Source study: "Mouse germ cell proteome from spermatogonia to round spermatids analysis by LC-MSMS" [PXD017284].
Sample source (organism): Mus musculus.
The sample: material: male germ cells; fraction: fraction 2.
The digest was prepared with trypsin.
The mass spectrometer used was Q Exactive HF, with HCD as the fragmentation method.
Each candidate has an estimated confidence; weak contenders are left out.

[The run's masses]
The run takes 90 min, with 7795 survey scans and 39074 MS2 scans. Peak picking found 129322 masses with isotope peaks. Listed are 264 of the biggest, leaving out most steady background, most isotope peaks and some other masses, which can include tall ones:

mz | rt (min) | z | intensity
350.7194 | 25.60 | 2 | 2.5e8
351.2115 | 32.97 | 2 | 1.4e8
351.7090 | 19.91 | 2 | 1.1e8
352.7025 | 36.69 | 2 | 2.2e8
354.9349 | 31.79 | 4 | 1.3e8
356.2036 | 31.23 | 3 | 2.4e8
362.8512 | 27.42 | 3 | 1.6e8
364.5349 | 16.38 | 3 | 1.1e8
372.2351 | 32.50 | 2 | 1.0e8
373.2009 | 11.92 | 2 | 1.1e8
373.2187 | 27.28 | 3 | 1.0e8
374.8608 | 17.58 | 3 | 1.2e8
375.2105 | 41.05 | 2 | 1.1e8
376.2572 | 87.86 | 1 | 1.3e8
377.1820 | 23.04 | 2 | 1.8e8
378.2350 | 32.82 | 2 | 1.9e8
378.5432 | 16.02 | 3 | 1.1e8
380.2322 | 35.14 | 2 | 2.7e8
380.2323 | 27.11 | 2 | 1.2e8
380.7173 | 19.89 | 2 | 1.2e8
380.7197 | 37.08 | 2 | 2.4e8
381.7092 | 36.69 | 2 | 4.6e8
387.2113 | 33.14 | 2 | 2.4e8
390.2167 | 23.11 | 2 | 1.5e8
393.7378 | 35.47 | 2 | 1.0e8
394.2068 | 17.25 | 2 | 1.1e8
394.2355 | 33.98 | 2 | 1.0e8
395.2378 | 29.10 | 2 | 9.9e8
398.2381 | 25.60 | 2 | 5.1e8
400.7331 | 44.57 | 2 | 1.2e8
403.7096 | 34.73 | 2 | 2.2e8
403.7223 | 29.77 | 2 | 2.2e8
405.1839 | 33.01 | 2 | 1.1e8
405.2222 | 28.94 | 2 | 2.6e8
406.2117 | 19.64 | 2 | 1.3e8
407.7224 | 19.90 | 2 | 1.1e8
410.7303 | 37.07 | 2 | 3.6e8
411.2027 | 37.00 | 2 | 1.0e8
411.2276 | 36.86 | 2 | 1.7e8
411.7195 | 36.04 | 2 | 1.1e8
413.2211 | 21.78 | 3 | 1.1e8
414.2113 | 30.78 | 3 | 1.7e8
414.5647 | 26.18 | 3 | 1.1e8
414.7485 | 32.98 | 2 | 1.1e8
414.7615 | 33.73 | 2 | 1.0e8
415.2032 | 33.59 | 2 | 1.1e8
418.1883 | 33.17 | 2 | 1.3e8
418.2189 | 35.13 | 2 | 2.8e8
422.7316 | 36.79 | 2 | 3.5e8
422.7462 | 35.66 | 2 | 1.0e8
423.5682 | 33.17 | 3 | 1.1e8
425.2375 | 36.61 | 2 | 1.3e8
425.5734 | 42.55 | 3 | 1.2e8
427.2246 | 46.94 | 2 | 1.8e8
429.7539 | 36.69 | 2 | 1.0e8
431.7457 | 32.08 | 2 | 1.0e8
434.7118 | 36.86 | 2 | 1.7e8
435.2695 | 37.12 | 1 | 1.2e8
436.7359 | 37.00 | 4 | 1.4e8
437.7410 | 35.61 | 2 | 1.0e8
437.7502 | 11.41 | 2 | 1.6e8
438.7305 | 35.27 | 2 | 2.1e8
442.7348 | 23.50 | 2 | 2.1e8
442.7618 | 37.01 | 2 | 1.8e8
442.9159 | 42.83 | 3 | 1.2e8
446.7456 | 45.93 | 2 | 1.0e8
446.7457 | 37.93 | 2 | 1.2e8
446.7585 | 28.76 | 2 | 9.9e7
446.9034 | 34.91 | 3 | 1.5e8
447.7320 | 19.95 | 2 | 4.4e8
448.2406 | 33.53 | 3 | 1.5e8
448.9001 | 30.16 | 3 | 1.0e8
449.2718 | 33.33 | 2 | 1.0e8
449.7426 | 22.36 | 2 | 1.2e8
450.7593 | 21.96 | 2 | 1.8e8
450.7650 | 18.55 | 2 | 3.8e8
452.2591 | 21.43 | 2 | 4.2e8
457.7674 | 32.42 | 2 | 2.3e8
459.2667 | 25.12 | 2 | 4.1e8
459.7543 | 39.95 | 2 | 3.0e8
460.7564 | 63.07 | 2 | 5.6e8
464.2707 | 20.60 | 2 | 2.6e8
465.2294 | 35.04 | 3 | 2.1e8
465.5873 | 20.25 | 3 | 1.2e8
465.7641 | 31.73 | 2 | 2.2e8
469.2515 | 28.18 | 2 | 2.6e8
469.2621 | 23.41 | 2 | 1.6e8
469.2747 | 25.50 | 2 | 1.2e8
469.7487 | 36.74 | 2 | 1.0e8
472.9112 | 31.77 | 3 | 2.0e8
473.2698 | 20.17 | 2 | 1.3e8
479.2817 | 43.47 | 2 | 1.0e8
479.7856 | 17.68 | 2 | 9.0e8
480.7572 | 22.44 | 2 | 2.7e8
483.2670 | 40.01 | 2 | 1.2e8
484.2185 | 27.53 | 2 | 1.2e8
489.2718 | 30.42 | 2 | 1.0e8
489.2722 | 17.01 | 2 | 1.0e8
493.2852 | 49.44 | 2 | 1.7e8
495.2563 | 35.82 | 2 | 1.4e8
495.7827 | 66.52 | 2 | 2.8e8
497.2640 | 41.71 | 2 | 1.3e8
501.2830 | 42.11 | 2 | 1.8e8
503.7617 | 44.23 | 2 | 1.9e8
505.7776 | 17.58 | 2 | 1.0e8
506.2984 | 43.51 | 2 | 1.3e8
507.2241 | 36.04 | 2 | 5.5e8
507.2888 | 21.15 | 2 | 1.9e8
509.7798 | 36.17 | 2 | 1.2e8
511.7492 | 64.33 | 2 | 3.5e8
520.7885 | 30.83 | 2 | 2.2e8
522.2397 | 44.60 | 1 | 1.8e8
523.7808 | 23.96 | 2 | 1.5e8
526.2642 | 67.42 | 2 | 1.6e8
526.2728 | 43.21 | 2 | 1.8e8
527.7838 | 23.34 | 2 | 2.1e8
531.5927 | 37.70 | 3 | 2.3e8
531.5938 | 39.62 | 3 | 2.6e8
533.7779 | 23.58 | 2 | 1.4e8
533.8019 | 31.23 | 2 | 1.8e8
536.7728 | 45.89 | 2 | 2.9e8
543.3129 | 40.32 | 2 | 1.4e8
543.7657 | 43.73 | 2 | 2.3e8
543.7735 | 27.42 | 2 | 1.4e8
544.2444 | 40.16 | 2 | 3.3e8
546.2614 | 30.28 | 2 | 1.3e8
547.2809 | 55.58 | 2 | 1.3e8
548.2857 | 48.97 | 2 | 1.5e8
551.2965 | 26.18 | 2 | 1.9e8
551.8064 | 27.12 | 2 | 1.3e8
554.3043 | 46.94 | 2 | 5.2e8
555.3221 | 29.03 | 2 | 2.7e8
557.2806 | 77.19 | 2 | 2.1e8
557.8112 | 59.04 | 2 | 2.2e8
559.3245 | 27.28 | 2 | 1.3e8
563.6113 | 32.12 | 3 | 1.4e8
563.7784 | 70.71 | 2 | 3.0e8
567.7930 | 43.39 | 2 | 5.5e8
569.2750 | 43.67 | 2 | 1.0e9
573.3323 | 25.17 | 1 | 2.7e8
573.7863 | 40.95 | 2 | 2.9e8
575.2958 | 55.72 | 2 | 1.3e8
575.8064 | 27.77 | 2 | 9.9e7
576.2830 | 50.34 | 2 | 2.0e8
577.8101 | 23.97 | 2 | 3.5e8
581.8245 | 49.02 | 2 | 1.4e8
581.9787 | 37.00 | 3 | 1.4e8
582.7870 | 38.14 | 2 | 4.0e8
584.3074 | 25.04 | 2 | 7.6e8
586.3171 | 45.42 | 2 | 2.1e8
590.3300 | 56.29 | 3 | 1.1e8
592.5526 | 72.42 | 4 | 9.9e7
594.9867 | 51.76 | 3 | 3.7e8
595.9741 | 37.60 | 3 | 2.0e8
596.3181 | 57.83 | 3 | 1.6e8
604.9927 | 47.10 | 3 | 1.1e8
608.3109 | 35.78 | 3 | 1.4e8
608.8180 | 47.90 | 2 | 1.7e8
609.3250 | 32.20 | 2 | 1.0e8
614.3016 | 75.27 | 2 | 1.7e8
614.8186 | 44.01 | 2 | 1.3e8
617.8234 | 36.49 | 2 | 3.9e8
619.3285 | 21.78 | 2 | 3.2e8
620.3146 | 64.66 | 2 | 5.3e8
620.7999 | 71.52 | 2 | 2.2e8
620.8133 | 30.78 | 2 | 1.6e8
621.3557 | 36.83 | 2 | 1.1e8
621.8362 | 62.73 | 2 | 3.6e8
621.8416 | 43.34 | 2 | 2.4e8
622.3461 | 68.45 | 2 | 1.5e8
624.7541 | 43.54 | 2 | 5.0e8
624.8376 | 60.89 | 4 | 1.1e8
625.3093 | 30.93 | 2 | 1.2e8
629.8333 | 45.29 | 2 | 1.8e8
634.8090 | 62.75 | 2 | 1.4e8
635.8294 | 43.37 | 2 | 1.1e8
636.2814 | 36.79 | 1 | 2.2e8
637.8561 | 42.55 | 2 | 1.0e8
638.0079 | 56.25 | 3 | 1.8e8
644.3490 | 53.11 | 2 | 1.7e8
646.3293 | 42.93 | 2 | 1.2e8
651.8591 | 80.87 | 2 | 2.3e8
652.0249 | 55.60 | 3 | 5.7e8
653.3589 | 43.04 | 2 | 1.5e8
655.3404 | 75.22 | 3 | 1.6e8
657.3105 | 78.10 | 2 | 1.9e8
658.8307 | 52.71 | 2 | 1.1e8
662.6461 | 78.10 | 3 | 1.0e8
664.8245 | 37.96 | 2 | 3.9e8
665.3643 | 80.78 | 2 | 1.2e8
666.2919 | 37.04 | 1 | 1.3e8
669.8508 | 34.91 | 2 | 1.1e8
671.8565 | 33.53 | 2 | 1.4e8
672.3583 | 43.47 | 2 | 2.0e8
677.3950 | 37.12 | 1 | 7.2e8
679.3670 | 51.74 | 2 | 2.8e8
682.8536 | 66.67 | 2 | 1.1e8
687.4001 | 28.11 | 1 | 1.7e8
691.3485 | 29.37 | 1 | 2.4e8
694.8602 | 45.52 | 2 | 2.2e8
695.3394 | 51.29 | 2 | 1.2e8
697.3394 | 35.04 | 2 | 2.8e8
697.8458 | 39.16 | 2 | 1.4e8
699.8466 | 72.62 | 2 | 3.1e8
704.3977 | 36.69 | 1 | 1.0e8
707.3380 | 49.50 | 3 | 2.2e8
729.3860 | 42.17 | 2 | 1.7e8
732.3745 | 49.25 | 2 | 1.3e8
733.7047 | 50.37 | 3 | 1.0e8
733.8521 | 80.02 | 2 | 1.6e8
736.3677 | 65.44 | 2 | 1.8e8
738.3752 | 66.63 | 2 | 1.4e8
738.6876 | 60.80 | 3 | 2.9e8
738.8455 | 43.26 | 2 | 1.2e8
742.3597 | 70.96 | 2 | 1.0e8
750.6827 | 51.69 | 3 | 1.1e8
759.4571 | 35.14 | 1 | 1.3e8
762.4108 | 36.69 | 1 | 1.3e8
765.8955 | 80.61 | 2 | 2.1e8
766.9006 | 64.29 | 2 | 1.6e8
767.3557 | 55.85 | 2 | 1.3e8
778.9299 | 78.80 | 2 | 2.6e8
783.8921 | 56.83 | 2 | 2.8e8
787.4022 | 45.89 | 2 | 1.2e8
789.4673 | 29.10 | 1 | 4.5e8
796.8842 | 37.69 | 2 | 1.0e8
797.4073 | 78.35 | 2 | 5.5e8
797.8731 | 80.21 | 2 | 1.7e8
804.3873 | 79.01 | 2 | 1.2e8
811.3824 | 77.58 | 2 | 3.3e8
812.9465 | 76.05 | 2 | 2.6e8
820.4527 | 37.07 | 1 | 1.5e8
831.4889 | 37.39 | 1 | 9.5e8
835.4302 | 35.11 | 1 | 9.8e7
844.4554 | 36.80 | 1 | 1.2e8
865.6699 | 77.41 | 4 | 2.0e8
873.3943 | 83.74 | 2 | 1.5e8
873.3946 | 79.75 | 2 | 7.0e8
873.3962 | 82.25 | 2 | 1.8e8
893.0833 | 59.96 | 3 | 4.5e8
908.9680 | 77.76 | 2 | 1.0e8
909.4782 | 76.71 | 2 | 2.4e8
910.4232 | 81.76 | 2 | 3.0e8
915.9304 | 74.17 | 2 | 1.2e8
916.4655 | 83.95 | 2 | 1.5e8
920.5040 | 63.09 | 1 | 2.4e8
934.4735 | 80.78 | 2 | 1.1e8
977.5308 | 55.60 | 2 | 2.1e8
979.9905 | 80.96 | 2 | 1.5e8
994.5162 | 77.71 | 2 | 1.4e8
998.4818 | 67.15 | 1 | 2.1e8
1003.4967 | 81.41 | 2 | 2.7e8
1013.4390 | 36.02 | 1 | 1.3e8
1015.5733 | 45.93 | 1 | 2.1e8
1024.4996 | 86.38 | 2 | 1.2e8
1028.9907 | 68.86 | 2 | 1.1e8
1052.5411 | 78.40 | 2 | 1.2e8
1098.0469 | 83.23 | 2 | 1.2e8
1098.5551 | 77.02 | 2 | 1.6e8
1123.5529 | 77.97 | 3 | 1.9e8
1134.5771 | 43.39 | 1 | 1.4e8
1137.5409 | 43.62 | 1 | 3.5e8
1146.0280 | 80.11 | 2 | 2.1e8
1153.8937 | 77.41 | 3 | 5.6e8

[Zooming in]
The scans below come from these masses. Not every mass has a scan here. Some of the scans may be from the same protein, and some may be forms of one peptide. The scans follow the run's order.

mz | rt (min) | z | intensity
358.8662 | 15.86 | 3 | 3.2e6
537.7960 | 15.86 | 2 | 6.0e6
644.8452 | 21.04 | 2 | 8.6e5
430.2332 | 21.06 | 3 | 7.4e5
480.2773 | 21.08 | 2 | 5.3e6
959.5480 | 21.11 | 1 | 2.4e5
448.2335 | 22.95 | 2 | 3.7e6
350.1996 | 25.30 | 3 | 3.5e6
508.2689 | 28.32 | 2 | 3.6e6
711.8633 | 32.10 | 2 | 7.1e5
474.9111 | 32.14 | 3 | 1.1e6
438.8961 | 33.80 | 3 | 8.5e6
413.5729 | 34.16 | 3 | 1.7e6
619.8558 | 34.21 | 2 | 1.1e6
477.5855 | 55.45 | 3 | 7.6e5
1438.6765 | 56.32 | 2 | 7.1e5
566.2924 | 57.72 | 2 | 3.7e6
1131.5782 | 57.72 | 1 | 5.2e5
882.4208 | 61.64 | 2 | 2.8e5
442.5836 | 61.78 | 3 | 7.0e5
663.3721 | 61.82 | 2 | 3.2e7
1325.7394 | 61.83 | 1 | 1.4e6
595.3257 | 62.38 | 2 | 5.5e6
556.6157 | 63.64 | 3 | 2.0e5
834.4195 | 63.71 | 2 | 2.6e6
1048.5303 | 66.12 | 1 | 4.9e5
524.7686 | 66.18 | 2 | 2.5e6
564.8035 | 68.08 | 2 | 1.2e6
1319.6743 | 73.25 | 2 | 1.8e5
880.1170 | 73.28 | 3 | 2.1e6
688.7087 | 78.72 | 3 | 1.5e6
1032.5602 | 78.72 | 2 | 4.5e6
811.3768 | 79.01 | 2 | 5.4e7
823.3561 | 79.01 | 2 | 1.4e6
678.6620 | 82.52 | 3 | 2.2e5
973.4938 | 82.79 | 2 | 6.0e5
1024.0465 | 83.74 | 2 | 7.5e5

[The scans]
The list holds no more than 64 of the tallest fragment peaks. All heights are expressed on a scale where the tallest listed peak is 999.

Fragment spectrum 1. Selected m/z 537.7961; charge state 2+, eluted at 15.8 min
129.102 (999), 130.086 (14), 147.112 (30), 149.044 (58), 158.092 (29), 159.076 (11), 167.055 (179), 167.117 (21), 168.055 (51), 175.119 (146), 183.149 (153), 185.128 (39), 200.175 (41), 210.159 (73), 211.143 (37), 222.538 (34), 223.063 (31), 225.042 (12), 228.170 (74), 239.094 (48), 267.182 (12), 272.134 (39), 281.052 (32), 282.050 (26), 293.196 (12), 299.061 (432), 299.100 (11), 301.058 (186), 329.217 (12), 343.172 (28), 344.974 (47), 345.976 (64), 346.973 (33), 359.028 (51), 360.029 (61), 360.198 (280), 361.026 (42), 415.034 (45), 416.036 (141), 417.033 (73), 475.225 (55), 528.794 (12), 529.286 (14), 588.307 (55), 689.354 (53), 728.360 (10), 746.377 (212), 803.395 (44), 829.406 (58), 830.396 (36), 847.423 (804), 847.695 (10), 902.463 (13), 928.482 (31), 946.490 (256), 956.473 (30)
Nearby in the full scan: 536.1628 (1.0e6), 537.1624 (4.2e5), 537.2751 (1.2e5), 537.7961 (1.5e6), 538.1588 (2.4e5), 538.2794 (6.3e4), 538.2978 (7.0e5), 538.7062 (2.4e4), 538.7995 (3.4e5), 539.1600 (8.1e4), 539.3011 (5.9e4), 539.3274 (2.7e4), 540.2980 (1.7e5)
Fragment annotation: 158.09 y1-NH3, 159.08 internal TG, 175.12 y1, 200.18 a2, 210.16 b2-H2O, 211.14 b2-NH3, 228.17 b2, 272.13 y2-NH3, 329.22 b3, 343.17 y3-NH3, 360.20 y3, 475.23 y4, 528.79 prec-H2O++, 529.29 prec-NH3++, 588.31 y5, 689.35 y6, 728.36 y7-H2O, 746.38 y7, 829.41 y8-H2O, 830.40 y8-NH3, 847.42 y8, 928.48 y9-H2O, 946.49 y9
Match: KVTGTLDANR
Chance of being right: 0.99

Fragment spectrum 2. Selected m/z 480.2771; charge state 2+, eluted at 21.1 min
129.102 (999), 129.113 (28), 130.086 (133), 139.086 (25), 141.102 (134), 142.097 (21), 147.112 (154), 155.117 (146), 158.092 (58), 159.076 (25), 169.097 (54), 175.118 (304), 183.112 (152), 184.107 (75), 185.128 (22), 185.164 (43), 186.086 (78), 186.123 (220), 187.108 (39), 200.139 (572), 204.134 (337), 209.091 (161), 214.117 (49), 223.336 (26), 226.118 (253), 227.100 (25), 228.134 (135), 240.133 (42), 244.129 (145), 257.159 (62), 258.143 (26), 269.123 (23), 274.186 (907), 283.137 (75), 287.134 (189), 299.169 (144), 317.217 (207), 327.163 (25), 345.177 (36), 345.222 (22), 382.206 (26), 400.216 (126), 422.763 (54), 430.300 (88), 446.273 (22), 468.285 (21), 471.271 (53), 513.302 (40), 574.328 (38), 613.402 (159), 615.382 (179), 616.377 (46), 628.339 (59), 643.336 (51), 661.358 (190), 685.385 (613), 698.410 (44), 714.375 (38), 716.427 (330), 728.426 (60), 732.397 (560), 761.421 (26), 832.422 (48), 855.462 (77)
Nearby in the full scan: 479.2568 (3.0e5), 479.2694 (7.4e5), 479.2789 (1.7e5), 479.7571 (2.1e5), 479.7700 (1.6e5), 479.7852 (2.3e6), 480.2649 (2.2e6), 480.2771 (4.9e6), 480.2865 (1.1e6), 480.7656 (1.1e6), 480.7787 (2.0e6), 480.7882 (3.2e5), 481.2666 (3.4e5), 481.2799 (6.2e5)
Fragment annotation: 129.10 y1-H2O, 130.09 y1-NH3, 147.11 y1, 186.12 y2-H2O, 187.11 y2-NH3, 204.13 y2, 226.12 b2-H2O, 227.10 b2-NH3, 244.13 b2, 269.12 internal TGQ-H2O, 287.13 internal TGQ, 299.17 internal GQL, 317.22 y3, 327.16 b3-H2O, 345.18 b3, 400.22 internal TGQL, 422.76 y8++, 430.30 y4, 471.27 prec-H2O++, 615.38 y6, 643.34 b6, 698.41 y7-H2O, 716.43 y7
Match: DKTGQLLGK
Chance of being right: 0.99

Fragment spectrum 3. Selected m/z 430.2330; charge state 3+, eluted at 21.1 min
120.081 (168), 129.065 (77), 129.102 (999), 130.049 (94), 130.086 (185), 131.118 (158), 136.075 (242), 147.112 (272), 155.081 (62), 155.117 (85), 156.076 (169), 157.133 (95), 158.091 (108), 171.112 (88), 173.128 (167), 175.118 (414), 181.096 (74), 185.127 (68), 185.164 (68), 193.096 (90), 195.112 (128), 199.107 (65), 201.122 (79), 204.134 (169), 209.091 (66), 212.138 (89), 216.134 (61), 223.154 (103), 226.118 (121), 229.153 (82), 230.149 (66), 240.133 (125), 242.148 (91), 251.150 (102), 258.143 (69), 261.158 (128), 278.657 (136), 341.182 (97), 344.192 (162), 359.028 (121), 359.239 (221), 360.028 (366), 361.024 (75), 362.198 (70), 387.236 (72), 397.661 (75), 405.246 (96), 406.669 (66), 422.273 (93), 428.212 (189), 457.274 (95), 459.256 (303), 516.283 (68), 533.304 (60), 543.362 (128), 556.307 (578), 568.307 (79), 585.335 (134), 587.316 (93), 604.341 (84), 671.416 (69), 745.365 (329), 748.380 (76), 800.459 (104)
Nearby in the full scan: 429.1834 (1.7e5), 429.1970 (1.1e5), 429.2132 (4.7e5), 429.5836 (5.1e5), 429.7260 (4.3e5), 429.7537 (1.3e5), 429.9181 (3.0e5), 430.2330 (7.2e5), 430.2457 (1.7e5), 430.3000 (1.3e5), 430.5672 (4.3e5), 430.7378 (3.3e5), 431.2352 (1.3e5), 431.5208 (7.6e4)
Fragment annotation: 129.10 y1-H2O, 130.09 y1-NH3, 136.08 imm Y, 147.11 y1, 261.16 y2, 278.66 y5++, 344.19 y3-H2O, 362.20 y3, 387.24 b3-H2O, 405.25 b3, 459.26 y4, 516.28 b4-NH3, 533.30 b4, 556.31 y5, 587.32 b5-NH3, 604.34 b5
Match: KYIQAEPPTNK
Chance of being right: 0.99
Probable co-eluting peptide: EKTKEQLAALR, 3+, precursor 429.58. Ions: 175.12 y1, 258.14 b2, 359.24 y3, 543.36 y5, 671.42 y6, 800.46 y7

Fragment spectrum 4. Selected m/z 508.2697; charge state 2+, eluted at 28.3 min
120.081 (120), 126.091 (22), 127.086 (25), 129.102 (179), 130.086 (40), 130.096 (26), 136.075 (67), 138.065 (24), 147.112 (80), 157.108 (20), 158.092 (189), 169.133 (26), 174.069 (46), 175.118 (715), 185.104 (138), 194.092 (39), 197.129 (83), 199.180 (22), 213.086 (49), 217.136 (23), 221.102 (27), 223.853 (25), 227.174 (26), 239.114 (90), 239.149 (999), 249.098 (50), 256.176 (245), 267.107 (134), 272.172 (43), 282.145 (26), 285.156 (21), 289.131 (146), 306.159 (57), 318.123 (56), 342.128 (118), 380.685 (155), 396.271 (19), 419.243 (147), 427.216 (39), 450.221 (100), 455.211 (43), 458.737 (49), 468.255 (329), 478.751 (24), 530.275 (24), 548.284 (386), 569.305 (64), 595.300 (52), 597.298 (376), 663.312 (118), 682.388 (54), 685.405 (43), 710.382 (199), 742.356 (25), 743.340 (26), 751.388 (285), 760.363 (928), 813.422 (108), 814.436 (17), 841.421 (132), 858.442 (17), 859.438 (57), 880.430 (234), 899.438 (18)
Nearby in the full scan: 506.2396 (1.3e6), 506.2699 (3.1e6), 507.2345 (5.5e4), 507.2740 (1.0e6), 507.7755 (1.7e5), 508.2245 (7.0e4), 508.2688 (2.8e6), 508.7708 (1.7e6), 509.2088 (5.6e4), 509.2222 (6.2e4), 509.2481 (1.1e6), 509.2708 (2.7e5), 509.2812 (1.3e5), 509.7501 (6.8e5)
Fragment annotation: 157.11 y1-H2O, 158.09 y1-NH3, 175.12 y1, 213.09 internal PD, 239.15 b2-NH3, 256.18 b2, 289.13 y2-NH3, 306.16 y2, 342.13 internal PDE, 380.69 y6++, 419.24 y3, 450.22 y7-NH3++, 455.21 internal PDEI, 458.74 y7++, 468.26 b4, 530.28 y4-H2O, 548.28 y4, 569.31 a5, 597.30 b5, 663.31 y5, 682.39 a6, 710.38 b6, 742.36 y6-H2O, 743.34 y6-NH3, 760.36 y6, 813.42 a7, 841.42 b7, 899.44 y7-NH3
Match: VRPDEIMR
Chance of being right: 0.99

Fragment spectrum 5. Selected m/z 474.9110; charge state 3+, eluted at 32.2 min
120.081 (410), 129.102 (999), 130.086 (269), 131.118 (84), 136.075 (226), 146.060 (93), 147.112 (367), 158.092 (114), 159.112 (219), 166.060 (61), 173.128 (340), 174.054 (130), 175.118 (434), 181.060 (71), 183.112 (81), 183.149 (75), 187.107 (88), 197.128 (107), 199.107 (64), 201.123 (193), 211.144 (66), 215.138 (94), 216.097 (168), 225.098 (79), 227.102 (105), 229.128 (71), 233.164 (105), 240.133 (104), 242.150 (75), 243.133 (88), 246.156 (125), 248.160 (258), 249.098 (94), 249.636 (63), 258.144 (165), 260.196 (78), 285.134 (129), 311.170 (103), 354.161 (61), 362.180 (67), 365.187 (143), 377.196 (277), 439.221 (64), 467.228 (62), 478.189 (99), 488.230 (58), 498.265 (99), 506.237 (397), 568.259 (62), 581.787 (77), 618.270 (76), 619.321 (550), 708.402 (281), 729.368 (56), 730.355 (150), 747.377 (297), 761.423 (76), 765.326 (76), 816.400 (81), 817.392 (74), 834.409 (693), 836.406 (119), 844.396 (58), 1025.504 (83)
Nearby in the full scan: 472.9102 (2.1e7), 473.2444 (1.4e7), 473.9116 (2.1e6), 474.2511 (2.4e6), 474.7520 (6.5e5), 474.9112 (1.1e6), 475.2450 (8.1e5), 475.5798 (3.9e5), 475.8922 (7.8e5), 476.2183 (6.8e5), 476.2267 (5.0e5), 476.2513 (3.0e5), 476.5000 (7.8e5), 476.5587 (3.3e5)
Fragment annotation: 120.08 imm F, 129.10 y1-H2O, 130.09 y1-NH3, 136.08 imm Y, 147.11 y1, 233.16 a2, 243.13 b4++, 258.14 y2-H2O, 439.22 y3, 568.26 y4, 581.79 y9++, 1025.50 y8
Match: LFHSLEKEYEK
Chance of being right: 0.99

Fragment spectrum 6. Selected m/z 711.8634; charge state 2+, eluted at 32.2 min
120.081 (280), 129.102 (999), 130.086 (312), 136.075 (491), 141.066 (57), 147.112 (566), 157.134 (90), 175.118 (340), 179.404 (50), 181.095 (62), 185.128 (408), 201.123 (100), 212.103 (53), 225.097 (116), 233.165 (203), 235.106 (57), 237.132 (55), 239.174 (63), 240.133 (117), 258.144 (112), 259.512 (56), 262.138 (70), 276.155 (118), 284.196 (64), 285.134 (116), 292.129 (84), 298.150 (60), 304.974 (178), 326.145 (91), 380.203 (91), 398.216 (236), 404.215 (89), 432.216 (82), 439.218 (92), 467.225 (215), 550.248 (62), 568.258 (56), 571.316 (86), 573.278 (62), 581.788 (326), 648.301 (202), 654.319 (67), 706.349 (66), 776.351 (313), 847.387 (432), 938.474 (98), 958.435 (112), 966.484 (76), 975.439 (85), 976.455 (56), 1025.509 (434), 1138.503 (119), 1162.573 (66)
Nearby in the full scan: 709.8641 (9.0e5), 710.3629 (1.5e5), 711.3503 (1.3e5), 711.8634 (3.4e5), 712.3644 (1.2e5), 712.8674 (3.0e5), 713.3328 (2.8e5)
The same neutral mass as scan 5, in a different charge state and at about the same time. The peaks in common include scan 5's y1, y3, y4, y8 and y9++.
Fragment annotation: 120.08 imm F, 129.10 y1-H2O, 130.09 y1-NH3, 136.08 imm Y, 147.11 y1, 201.12 internal SL, 225.10 internal HS, 233.17 a2, 258.14 y2-H2O, 276.16 y2, 285.13 internal FH, 380.20 b3-H2O, 398.22 b3, 439.22 y3, 467.23 internal HSLE, 550.25 y4-H2O, 568.26 y4, 573.28 y9-NH3++, 581.79 y9++, 938.47 y7, 1025.51 y8, 1162.57 y9
Match: LFHSLEKEYEK
Chance of being right: 0.99

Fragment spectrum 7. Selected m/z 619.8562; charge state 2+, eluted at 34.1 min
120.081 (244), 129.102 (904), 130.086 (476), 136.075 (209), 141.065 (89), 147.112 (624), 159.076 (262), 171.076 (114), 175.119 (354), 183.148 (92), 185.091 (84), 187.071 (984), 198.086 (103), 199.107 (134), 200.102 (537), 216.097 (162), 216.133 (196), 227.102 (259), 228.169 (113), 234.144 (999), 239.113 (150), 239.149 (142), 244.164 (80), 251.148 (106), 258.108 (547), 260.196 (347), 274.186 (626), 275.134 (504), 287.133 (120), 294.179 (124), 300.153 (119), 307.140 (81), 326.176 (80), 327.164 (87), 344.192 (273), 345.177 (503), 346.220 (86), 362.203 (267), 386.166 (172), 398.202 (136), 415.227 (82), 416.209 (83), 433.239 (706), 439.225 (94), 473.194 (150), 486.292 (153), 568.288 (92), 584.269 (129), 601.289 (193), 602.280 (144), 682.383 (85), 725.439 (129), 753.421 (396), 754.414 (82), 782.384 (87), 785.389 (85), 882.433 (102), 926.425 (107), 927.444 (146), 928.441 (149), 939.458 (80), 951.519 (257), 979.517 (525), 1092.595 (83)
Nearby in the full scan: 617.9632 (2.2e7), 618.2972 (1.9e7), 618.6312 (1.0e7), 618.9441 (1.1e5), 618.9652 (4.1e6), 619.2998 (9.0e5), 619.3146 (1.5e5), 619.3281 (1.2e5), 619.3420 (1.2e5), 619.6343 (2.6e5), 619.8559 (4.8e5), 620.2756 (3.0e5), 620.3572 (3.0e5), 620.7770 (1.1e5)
Fragment annotation: 129.10 y1-H2O, 130.09 y1-NH3, 147.11 y1, 239.15 b2-NH3, 260.20 y2, 486.29 y4, 682.38 b6, 753.42 b7, 951.52 a9, 979.52 b9, 1092.60 b10
Match: VRVPETAPELK
Chance of being right: 0.90

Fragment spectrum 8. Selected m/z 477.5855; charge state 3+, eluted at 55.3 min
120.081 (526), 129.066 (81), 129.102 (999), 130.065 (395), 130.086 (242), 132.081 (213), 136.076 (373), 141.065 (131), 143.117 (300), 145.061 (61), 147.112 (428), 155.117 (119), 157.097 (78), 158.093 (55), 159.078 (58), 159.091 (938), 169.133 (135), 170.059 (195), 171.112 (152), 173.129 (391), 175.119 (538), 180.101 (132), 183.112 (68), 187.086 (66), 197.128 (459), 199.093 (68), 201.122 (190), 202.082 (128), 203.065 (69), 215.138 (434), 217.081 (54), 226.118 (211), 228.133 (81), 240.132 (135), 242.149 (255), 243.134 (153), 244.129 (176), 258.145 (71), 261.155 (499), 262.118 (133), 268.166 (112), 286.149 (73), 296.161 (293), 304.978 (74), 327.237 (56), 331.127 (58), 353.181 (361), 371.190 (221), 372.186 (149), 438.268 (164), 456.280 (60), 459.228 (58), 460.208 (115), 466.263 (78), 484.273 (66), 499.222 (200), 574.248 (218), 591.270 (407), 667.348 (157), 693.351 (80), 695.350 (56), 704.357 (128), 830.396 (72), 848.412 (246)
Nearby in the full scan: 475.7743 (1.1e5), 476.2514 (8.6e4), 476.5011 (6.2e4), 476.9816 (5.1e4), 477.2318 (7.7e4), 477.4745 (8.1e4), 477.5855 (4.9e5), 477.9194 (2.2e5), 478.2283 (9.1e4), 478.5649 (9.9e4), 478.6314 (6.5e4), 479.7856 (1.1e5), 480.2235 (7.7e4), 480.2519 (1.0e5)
Fragment annotation: 129.10 y1-H2O, 130.09 y1-NH3, 147.11 y1, 187.09 y3-NH3++, 215.14 a2, 240.13 internal GSL-H2O, 242.15 internal LAG, 243.13 b2, 244.13 y2-NH3, 258.15 internal GSL, 261.16 y2, 296.16 b3-H2O, 331.13 internal NSE, 353.18 b4-H2O, 371.19 b4, 372.19 y3-H2O, 456.28 a5, 459.23 y4-H2O, 460.21 y4-NH3, 466.26 b5-H2O, 484.27 b5, 574.25 y5-NH3, 591.27 y5, 704.36 y6, 830.40 y8-H2O, 848.41 y8
Match: ELAGIVGSLNSENK
Chance of being right: 0.99

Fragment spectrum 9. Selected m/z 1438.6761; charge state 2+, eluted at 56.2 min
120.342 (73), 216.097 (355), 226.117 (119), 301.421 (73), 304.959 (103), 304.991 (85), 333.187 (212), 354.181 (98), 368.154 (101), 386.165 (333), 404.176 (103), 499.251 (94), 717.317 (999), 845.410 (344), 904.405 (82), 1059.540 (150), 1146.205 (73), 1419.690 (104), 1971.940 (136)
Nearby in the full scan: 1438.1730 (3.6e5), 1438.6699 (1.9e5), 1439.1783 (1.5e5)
Fragment annotation: 216.10 b2, 226.12 internal PQ, 333.19 y2, 386.17 b4-H2O, 404.18 b4, 499.25 b5-H2O, 717.32 y6, 845.41 y7, 1059.54 y9, 1419.69 y13, 1971.94 y18
Match: NTSTINN[Deamidated]GTPQQAQSMAATIKPGDDWK as its M+1 isotope
Chance of being right: 0.75
Next best: NTSTIN[Deamidated]NGTPQQAQSMAATIKPGDDWK as its M+1 isotope (prob. 0.10)

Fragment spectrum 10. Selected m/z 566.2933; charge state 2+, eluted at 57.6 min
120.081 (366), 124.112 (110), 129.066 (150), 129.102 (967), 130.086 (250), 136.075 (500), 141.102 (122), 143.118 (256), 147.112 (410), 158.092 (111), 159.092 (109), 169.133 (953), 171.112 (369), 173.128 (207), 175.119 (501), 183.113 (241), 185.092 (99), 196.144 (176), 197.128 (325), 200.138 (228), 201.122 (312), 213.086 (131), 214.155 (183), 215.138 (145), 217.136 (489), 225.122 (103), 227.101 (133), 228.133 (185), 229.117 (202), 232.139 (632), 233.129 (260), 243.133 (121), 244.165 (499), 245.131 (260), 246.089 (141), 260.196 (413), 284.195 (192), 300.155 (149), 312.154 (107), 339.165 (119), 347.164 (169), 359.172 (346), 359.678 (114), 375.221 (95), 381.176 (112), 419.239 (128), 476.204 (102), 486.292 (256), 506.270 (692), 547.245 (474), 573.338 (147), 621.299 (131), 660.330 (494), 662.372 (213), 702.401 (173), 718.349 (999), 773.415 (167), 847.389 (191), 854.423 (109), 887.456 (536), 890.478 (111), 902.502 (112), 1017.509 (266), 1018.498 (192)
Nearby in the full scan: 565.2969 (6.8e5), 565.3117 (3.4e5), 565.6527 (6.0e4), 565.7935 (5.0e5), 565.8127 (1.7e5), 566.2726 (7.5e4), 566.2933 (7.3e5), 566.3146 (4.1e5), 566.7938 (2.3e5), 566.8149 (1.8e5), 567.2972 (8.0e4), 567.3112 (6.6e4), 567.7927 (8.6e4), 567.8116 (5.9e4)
Fragment annotation: 120.08 imm F, 143.12 a2, 158.09 y1-NH3, 171.11 b2, 175.12 y1, 284.20 b3, 300.16 internal GLE, 359.68 y6++, 419.24 y3, 506.27 y4, 621.30 y5, 718.35 y6, 847.39 y7, 1017.51 y9
Match: LGLEPDSPFR as its M+1 isotope
Chance of being right: 0.99

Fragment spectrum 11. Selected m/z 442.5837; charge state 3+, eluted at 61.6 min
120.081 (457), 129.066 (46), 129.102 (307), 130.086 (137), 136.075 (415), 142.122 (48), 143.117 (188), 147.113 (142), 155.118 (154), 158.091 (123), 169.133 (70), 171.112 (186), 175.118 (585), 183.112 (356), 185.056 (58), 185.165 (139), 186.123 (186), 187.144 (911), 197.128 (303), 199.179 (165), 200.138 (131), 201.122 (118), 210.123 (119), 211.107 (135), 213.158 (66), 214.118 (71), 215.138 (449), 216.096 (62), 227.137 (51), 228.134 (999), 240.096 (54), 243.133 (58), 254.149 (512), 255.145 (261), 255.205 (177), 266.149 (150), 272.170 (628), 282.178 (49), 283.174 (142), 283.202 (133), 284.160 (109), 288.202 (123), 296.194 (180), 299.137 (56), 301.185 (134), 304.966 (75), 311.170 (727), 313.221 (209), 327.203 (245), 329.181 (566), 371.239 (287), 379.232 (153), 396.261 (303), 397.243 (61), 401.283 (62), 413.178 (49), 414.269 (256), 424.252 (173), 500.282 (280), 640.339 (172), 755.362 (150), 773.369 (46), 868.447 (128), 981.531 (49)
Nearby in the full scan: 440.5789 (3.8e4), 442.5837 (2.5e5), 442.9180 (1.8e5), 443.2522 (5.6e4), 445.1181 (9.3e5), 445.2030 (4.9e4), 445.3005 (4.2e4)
Fragment annotation: 158.09 y1-NH3, 175.12 y1, 186.12 y3++, 200.14 a2, 210.12 b2-H2O, 211.11 b2-NH3, 228.13 b2, 255.15 y2-NH3, 272.17 y2, 327.20 b3, 371.24 y3, 500.28 y4, 640.34 y6-H2O, 755.36 y7-H2O, 773.37 y7, 868.45 y8-H2O, 981.53 y9-H2O
Match: LNVLLDGTEVPR
Chance of being right: 0.99

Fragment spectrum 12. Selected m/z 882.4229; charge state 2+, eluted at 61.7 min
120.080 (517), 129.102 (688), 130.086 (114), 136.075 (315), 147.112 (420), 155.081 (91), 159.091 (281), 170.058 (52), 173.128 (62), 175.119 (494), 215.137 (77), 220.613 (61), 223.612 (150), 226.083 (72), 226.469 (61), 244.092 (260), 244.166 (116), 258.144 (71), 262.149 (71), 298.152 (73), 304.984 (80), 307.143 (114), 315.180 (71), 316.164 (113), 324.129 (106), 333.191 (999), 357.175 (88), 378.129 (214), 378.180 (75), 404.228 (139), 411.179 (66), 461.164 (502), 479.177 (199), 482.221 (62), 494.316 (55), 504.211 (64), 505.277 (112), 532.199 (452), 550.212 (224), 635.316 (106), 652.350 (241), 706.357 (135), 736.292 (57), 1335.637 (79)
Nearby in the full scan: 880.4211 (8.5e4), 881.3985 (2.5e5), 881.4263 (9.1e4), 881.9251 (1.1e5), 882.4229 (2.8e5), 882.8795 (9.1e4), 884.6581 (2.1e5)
Fragment annotation: 129.10 y1-H2O, 130.09 y1-NH3, 147.11 y1, 159.09 imm W, 226.08 b2-H2O, 244.09 b2, 258.14 internal GTV, 307.14 y2, 357.18 b3, 378.18 y3, 635.32 y6, 706.36 y7, 1335.64 y12
Match: QDIADTWQVAGTVAC[Carbamidomethyl]K as its M+1 isotope
Chance of being right: 0.99

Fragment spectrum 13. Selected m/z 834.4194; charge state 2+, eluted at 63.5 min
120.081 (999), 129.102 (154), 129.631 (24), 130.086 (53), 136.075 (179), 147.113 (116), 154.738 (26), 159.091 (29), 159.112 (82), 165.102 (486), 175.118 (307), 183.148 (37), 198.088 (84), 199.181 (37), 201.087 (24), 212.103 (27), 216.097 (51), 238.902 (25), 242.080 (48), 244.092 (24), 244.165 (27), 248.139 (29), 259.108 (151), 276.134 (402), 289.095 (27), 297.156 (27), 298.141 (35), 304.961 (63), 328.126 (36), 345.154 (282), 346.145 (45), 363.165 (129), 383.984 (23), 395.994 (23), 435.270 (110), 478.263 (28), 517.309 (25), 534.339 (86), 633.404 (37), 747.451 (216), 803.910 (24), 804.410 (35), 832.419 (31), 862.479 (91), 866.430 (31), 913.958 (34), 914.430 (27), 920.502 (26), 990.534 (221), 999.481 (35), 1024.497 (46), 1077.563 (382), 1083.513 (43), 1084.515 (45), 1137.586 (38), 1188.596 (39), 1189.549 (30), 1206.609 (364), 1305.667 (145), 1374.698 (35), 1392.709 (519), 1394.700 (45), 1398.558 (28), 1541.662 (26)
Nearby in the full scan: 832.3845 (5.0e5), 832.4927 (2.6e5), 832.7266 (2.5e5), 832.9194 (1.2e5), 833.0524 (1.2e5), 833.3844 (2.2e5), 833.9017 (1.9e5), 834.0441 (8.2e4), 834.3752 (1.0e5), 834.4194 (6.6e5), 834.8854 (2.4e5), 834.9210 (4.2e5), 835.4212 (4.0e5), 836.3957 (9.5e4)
Fragment annotation: 120.08 imm F, 175.12 y1, 198.09 internal QS-H2O, 216.10 internal QS, 244.09 internal GAN[Deamidated], 248.14 a2, 259.11 b2-NH3, 276.13 b2, 345.15 b3-H2O, 363.17 b3, 435.27 y3, 517.31 y4-NH3, 534.34 y4, 633.40 y5, 747.45 y6, 862.48 y7, 990.53 y9, 1077.56 y10, 1188.60 y11-H2O, 1206.61 y11, 1305.67 y12, 1374.70 y13-H2O, 1392.71 y13
Match: FQSVESGAN[Deamidated]NVVFIR
Chance of being right: 0.98

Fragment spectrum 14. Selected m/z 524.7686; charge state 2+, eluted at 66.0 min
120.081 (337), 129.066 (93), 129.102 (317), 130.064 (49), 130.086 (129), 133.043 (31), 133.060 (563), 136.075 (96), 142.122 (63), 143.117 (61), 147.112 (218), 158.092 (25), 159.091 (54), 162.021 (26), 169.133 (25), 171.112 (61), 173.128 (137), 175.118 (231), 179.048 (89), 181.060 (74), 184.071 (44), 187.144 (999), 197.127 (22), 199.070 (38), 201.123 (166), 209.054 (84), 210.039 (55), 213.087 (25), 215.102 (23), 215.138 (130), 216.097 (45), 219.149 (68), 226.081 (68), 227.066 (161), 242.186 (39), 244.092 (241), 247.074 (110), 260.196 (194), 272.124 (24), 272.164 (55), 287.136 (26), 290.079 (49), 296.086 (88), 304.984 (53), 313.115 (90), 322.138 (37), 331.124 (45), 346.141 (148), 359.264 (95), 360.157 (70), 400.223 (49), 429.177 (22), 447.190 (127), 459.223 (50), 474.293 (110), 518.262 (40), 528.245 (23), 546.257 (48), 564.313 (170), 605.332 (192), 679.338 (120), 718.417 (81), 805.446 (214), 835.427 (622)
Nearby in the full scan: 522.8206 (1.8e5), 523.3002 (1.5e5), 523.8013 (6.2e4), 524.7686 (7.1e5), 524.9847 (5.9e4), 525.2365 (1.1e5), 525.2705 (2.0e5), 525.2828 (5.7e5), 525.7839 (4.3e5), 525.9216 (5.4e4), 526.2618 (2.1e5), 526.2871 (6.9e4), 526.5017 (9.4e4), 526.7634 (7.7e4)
Fragment annotation: 129.10 y1-H2O, 130.09 y1-NH3, 147.11 y1, 216.10 a2, 226.08 b2-H2O, 227.07 b2-NH3, 242.19 y2-H2O, 244.09 b2, 260.20 y2, 313.12 b3-H2O, 331.12 b3, 346.14 internal MDV, 359.26 y3, 360.16 internal IMD, 447.19 internal SIMD, 459.22 internal IMDV, 474.29 y4, 605.33 y5, 718.42 y6, 805.45 y7
Match: DQSIMDVLK
Chance of being right: 0.99

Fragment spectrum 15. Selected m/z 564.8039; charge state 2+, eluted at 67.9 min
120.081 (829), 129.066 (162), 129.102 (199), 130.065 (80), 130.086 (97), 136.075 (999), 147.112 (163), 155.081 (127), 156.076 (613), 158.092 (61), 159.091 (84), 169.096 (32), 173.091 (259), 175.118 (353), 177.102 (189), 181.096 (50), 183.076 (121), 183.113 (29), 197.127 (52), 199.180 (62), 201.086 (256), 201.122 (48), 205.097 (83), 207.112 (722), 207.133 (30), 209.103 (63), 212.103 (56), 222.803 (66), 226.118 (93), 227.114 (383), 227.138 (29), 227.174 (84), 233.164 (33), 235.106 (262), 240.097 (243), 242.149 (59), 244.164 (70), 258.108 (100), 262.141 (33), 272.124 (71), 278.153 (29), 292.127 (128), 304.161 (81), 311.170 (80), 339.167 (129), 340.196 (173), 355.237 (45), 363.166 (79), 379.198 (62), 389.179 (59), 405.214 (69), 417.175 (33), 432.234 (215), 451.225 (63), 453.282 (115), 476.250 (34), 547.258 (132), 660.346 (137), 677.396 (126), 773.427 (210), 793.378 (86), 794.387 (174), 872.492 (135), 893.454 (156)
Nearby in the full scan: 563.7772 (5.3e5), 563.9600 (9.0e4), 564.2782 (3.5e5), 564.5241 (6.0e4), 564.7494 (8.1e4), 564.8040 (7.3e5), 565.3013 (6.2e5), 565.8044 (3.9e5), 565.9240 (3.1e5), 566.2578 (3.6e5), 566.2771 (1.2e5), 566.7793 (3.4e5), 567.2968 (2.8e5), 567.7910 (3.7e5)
Fragment annotation: 136.08 imm Y, 156.08 y1, 173.09 a2, 183.08 b2-H2O, 201.09 b2, 209.10 y2-H2O, 227.11 y2, 272.12 b3, 340.20 y3, 363.17 internal AYQ, 405.21 internal YQL, 417.18 b4-H2O, 453.28 y4, 476.25 internal AYQL, 677.40 y6-NH3
Match: EAAYQLLLAH
Chance of being right: 0.99

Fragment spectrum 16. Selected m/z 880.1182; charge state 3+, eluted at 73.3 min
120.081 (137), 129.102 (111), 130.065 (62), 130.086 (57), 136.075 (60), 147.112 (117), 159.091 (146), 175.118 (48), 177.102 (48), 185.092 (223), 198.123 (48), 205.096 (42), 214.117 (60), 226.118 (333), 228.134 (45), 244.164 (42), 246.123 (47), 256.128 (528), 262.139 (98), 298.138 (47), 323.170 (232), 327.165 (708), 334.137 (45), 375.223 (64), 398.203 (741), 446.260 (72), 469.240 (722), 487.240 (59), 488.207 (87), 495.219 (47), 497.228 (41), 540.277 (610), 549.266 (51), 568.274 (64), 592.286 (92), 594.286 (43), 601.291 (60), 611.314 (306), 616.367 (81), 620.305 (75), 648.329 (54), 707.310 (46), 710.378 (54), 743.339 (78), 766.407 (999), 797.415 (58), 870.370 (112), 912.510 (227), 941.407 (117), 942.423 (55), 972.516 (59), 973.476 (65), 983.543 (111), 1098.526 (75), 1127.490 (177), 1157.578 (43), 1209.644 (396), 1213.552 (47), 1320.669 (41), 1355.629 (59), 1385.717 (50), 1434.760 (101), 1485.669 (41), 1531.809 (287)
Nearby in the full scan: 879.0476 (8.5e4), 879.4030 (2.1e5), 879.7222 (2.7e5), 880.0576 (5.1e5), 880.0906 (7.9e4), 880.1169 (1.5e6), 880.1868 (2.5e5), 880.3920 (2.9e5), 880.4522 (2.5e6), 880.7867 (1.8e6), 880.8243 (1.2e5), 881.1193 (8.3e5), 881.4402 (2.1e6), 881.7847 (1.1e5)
Fragment annotation: 129.10 y1-H2O, 130.09 y1-NH3, 147.11 y1, 185.09 b2, 198.12 internal PQ-CO, 214.12 internal AAA, 226.12 internal PQ, 228.13 a3, 256.13 b3, 262.14 y2, 298.14 internal PEA, 323.17 internal PQP, 327.17 b4, 375.22 y3, 398.20 b5, 446.26 y4, 469.24 b6, 540.28 b7, 549.27 internal PPQPE, 594.29 internal PEAPAQ, 611.31 b8, 616.37 y6, 620.31 internal PPQPEA, 710.38 b9, 766.41 y15++, 912.51 y9, 983.54 y10, 1209.64 y12, 1320.67 y13-NH3, 1434.76 y14, 1531.81 y15
Match: [Acetyl]-AAAAAAAAVGDPQPPQPEAPAQGLALDK
Chance of being right: 0.99

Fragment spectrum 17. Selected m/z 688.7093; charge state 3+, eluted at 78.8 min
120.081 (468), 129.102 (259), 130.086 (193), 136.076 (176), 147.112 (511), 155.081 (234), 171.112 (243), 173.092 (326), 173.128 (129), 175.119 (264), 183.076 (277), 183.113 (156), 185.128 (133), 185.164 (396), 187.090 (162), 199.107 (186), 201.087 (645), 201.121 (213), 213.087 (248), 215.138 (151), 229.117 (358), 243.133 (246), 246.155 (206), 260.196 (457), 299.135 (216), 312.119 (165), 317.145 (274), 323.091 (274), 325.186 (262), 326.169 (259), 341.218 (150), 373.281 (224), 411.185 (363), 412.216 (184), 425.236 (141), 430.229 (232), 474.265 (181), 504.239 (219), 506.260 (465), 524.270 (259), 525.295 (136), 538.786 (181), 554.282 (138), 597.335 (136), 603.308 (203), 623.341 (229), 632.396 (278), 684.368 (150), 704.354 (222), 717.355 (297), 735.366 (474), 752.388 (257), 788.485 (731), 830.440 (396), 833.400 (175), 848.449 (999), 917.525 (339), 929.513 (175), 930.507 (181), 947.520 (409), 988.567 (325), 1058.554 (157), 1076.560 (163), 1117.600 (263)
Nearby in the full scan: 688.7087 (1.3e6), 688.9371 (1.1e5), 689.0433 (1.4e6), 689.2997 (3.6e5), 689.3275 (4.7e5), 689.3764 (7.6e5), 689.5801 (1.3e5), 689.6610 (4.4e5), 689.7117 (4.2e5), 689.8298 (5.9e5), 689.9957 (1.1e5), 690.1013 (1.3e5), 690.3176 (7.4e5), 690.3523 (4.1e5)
Fragment annotation: 129.10 y1-H2O, 130.09 y1-NH3, 147.11 y1, 155.08 internal TA-H2O, 171.11 internal PT-CO, 173.09 internal TA, 183.08 internal EA-H2O, 185.13 internal AL, 199.11 internal PT, 201.09 internal EA, 201.12 internal DL-CO, 213.09 internal PD, 229.12 internal DL, 260.20 y2, 317.15 internal GSTA, 325.19 b3, 326.17 internal PDL, 373.28 y3, 411.19 internal PTPD, 425.24 internal PDLV, 506.26 b5-NH3, 524.27 internal PTPDL, 554.28 internal PDLVE, 603.31 b6-NH3, 623.34 internal PTPDLV, 632.40 y6, 717.36 b7-H2O, 735.37 b7, 788.49 y8, 830.44 b8-H2O, 848.45 b8, 917.53 y9, 929.51 b9-H2O, 947.52 b9, 988.57 y10, 1058.55 b10-H2O, 1076.56 b10, 1117.60 y11
Match: QPVPTPDLVEAEVGSTALLK
Chance of being right: 0.99

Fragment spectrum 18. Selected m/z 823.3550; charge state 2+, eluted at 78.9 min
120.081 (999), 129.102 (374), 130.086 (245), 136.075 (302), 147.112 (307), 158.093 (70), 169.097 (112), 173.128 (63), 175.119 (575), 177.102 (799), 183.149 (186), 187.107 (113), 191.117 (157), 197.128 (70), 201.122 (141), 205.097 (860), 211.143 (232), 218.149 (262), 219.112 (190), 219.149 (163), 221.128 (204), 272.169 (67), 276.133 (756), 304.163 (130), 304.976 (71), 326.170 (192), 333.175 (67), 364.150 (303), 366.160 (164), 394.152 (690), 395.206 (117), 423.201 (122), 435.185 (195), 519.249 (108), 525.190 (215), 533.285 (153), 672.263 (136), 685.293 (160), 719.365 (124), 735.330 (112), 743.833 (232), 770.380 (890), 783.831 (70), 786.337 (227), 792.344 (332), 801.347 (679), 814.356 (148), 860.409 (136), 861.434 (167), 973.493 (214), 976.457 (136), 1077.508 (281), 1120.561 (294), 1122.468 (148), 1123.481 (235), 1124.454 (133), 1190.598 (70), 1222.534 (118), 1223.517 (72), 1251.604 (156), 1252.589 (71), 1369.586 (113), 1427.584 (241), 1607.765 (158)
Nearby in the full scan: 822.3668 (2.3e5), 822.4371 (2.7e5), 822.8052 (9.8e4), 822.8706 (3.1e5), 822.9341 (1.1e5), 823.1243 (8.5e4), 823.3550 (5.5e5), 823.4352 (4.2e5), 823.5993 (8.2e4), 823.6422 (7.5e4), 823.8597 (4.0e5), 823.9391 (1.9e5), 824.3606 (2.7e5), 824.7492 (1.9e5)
Fragment annotation: 120.08 imm F, 129.10 y1-H2O, 130.09 y1-NH3, 136.08 imm Y, 147.11 y1, 177.10 a2, 201.12 y2-NH3, 205.10 b2, 218.15 y2, 276.13 b3, 333.18 y3, 395.21 a4, 423.20 b4, 786.34 y13-NH3++, 814.36 prec-H2O++, 1223.52 y10
Match: GFAFVYFENVDDAK + an aluminium ion in place of three protons (+23.958 Da) (site open)
Chance of being right: 0.90

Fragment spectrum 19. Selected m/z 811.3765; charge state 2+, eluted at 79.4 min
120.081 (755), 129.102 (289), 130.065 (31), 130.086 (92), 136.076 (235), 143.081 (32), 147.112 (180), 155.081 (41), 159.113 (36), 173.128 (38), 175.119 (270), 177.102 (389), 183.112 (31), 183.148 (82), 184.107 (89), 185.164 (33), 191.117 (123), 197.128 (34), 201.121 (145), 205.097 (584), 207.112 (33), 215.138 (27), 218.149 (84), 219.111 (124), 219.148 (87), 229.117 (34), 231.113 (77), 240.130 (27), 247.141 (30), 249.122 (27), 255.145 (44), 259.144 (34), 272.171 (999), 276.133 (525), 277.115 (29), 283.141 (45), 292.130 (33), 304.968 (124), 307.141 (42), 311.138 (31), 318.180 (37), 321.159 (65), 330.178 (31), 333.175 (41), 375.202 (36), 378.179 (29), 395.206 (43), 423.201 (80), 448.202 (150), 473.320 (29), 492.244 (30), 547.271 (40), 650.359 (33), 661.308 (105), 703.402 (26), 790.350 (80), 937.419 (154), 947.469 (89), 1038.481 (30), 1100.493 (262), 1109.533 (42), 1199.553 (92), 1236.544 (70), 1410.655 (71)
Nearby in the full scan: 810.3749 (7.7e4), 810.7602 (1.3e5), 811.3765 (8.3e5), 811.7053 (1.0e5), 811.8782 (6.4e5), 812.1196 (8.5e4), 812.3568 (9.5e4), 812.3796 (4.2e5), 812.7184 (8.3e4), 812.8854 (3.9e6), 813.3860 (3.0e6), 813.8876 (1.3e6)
Compared with scan 18, the neutral mass is about 23.96 Da lighter. The peaks in common include scan 18's b2, b3, b4, y1, y2 and y3. Moved by the same mass: scan 18's y10 to 1199.55.
Fragment annotation: 120.08 imm F, 129.10 y1-H2O, 130.09 y1-NH3, 136.08 imm Y, 147.11 y1, 177.10 a2, 191.12 internal FA-CO, 201.12 y2-NH3, 205.10 b2, 218.15 y2, 219.11 internal FA, 219.15 internal FV-CO, 247.14 internal FV, 249.12 internal FE-CO, 276.13 b3, 277.12 internal FE, 283.14 internal YF-CO, 311.14 internal YF, 318.18 internal AFV, 333.18 y3, 395.21 a4, 423.20 b4, 448.20 y4, 547.27 y5, 661.31 y6, 790.35 y7, 937.42 y8, 1100.49 y9, 1199.55 y10
Match: GFAFVYFENVDDAK
Chance of being right: 0.99

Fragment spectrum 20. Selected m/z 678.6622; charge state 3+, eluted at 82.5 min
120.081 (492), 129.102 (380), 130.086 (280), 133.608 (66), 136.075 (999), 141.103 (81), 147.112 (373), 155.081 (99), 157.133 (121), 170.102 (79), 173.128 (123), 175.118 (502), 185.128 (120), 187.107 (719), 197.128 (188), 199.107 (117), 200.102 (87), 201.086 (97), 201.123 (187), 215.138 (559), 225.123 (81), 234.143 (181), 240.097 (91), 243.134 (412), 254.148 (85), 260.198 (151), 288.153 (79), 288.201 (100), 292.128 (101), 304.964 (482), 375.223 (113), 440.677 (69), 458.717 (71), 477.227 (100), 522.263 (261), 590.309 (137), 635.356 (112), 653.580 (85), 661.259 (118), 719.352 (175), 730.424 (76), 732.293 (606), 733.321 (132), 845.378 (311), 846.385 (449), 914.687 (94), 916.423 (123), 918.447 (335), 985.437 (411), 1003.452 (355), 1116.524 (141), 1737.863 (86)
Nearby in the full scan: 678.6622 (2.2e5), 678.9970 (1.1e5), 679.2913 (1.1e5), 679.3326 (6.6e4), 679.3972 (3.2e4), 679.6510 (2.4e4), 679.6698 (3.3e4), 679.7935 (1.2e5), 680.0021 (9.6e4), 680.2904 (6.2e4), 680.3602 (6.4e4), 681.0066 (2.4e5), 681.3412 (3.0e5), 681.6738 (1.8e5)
Fragment annotation: 129.10 y1-H2O, 130.09 y1-NH3, 147.11 y1, 234.14 y2, 458.72 b8++, 477.23 y4, 590.31 y5, 661.26 b5, 719.35 y6, 732.29 b6, 845.38 b7, 916.42 b8, 918.45 y8, 985.44 b9-H2O, 1003.45 b9, 1116.52 b10
Match: DRMEEALASLAQELQDSK
Chance of being right: 0.99

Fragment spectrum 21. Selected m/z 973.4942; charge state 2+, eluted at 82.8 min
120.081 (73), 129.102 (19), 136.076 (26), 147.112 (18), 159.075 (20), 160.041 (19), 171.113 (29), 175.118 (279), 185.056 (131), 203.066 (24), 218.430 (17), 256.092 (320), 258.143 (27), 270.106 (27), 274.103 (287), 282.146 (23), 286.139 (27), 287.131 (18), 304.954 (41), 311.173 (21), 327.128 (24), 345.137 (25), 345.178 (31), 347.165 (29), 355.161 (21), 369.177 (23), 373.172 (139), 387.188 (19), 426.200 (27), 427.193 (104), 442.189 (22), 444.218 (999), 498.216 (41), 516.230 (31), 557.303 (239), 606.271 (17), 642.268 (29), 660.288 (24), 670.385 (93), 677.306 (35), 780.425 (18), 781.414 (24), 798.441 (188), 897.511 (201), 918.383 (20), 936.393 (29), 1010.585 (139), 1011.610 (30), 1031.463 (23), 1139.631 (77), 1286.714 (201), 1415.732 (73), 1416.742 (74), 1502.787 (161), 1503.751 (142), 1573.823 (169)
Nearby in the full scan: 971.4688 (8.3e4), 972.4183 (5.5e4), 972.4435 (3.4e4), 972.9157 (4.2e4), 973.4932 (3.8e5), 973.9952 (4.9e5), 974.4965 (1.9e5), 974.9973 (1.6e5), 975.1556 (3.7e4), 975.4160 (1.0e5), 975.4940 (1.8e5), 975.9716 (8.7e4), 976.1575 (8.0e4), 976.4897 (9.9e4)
Fragment annotation: 120.08 imm F, 159.08 internal SA, 171.11 internal AV, 175.12 y1, 185.06 b2-H2O, 203.07 b2, 256.09 b3-H2O, 258.14 internal SAV, 270.11 internal PGD, 274.10 b3, 345.18 a4, 347.17 y3, 355.16 b4-H2O, 373.17 b4, 387.19 internal VASE, 426.20 b5-H2O, 427.19 y4-NH3, 444.22 y4, 557.30 y5, 642.27 b7-H2O, 660.29 b7, 670.39 y6, 780.43 y7-H2O, 781.41 y7-NH3, 798.44 y7, 897.51 y8, 918.38 b9-H2O, 936.39 b9, 1010.59 y9, 1031.46 b10-H2O, 1139.63 y10, 1286.71 y11, 1415.73 y12, 1416.74 y12 iso1, 1502.79 b14, 1573.82 y14
Match: DSAVASEFELVQLLPGDR
Chance of being right: 0.99

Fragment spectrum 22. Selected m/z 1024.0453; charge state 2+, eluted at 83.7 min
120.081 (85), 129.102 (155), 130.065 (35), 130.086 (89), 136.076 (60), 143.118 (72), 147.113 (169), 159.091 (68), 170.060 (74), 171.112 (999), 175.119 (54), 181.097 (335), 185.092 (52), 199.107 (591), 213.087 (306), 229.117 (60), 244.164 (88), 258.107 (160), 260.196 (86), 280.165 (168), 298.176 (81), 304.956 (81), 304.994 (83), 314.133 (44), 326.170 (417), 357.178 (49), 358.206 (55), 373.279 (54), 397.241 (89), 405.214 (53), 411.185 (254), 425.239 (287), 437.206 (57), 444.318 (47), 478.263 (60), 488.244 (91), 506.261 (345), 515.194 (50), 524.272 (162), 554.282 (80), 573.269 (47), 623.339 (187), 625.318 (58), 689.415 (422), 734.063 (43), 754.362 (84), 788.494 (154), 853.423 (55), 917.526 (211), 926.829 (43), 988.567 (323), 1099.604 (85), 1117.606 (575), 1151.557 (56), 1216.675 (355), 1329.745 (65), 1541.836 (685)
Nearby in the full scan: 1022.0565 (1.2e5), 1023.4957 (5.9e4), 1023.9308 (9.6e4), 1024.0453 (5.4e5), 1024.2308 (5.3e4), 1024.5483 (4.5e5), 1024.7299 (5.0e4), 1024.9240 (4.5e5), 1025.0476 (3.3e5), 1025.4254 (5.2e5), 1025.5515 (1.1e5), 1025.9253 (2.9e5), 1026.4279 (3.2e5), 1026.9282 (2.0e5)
Relative to scan 17, this peptide measures about 17.03 Da lighter. Shared peaks include scan 17's y1, y2, y3, y8, y9, y10 and y11.
Fragment annotation: 129.10 y1-H2O, 130.09 y1-NH3, 147.11 y1, 171.11 internal PT-CO, 181.10 a2, 185.09 internal PD-CO, 199.11 internal PT, 213.09 internal PD, 229.12 internal DL, 260.20 y2, 280.17 a3, 298.18 internal VPT, 314.13 internal TPD, 326.17 internal PDL, 357.18 internal AEVG, 373.28 y3, 405.21 b4, 411.19 internal PTPD, 425.24 internal PDLV, 444.32 y4, 478.26 a5, 488.24 b5-H2O, 506.26 b5, 524.27 internal PTPDL, 554.28 internal PDLVE, 623.34 internal PTPDLV, 625.32 internal PDLVEA, 689.42 y7, 788.49 y8, 917.53 y9, 988.57 y10, 1099.60 y11-H2O, 1117.61 y11, 1216.68 y12, 1329.75 y13, 1541.84 y15
Match: [Gln->pyro-Glu]-QPVPTPDLVEAEVGSTALLK
Chance of being right: 0.99

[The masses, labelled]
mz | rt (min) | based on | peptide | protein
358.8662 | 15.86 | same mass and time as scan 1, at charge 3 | KVTGTLDANR | Fscn1
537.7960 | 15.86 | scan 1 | KVTGTLDANR | Fscn1
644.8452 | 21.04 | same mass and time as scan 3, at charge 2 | KYIQAEPPTNK | Smarcc2
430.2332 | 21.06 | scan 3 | KYIQAEPPTNK | Smarcc2
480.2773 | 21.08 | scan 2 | DKTGQLLGK | Mcam
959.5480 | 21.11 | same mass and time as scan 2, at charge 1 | DKTGQLLGK | Mcam
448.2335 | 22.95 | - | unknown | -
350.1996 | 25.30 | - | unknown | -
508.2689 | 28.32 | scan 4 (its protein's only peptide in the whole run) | VRPDEIMR | Ubtf (rests on one peptide)
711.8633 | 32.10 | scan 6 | LFHSLEKEYEK | Hook3
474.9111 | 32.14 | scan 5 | LFHSLEKEYEK | Hook3
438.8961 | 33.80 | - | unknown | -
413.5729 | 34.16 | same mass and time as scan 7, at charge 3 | VRVPETAPELK | Ubr3
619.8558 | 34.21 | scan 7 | VRVPETAPELK | Ubr3
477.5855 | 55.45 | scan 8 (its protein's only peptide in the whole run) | ELAGIVGSLNSENK | Thumpd1 (rests on one peptide)
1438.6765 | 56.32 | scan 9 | NTSTINN[Deamidated]GTPQQAQSMAATIKPGDDWK as its M+1 isotope (uncertain) | Ddx6
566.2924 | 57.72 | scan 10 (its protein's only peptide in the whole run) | LGLEPDSPFR as its M+1 isotope | Dcaf8l (rests on one peptide)
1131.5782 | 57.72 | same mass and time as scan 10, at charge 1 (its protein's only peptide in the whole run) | LGLEPDSPFR as its M+1 isotope | Dcaf8l (rests on one peptide)
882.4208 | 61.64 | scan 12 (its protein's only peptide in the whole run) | QDIADTWQVAGTVAC[Carbamidomethyl]K as its M+1 isotope | Ap5m1 (rests on one peptide)
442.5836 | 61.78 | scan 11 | LNVLLDGTEVPR | Tex13b
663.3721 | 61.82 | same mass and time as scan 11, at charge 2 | LNVLLDGTEVPR | Tex13b
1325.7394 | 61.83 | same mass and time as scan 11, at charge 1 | LNVLLDGTEVPR | Tex13b
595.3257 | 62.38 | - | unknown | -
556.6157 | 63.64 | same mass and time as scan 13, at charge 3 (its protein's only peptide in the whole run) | FQSVESGAN[Deamidated]NVVFIR | Thumpd1 (rests on one peptide)
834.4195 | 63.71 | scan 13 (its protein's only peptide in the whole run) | FQSVESGAN[Deamidated]NVVFIR | Thumpd1 (rests on one peptide)
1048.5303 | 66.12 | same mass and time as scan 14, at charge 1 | DQSIMDVLK | Ubr3
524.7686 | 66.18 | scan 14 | DQSIMDVLK | Ubr3
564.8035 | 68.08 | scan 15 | EAAYQLLLAH | Tex13b
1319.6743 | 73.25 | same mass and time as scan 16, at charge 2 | [Acetyl]-AAAAAAAAVGDPQPPQPEAPAQGLALDK | Ubr3
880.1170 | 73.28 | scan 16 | [Acetyl]-AAAAAAAAVGDPQPPQPEAPAQGLALDK | Ubr3
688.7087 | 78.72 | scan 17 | QPVPTPDLVEAEVGSTALLK | Mcam
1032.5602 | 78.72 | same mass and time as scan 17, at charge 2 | QPVPTPDLVEAEVGSTALLK | Mcam
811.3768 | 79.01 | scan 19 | GFAFVYFENVDDAK | Tra2b
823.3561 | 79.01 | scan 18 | GFAFVYFENVDDAK + an aluminium ion in place of three protons (+23.958 Da) (site open) | Tra2b
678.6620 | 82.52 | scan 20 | DRMEEALASLAQELQDSK | Fyco1
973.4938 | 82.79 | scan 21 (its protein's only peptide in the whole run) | DSAVASEFELVQLLPGDR | Rgl2 (rests on one peptide)
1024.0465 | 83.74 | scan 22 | [Gln->pyro-Glu]-QPVPTPDLVEAEVGSTALLK | Mcam

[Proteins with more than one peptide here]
- Scans 2, 17 and 22: 2 peptides of Cell surface glycoprotein MUC18 (Mcam, Q8R2Y2). These scans cover residues 30-49 and 382-390 of its 648 residues.
- Scans 7, 14 and 16: 3 peptides of E3 ubiquitin-protein ligase UBR3 (Ubr3, Q5U430). These scans cover residues 2-29, 369-377 and 1002-1012 of its 1889 residues.
- Scans 8 and 13: 2 peptides of THUMP domain-containing protein 1 (Thumpd1, Q99J36). These scans cover residues 117-131 and 216-229 of its 350 residues.
- Scans 11 and 15: 2 peptides of Testis expressed 13B (Tex13b, Q99MW5). These scans cover residues 48-59 and 122-131 of its 186 residues.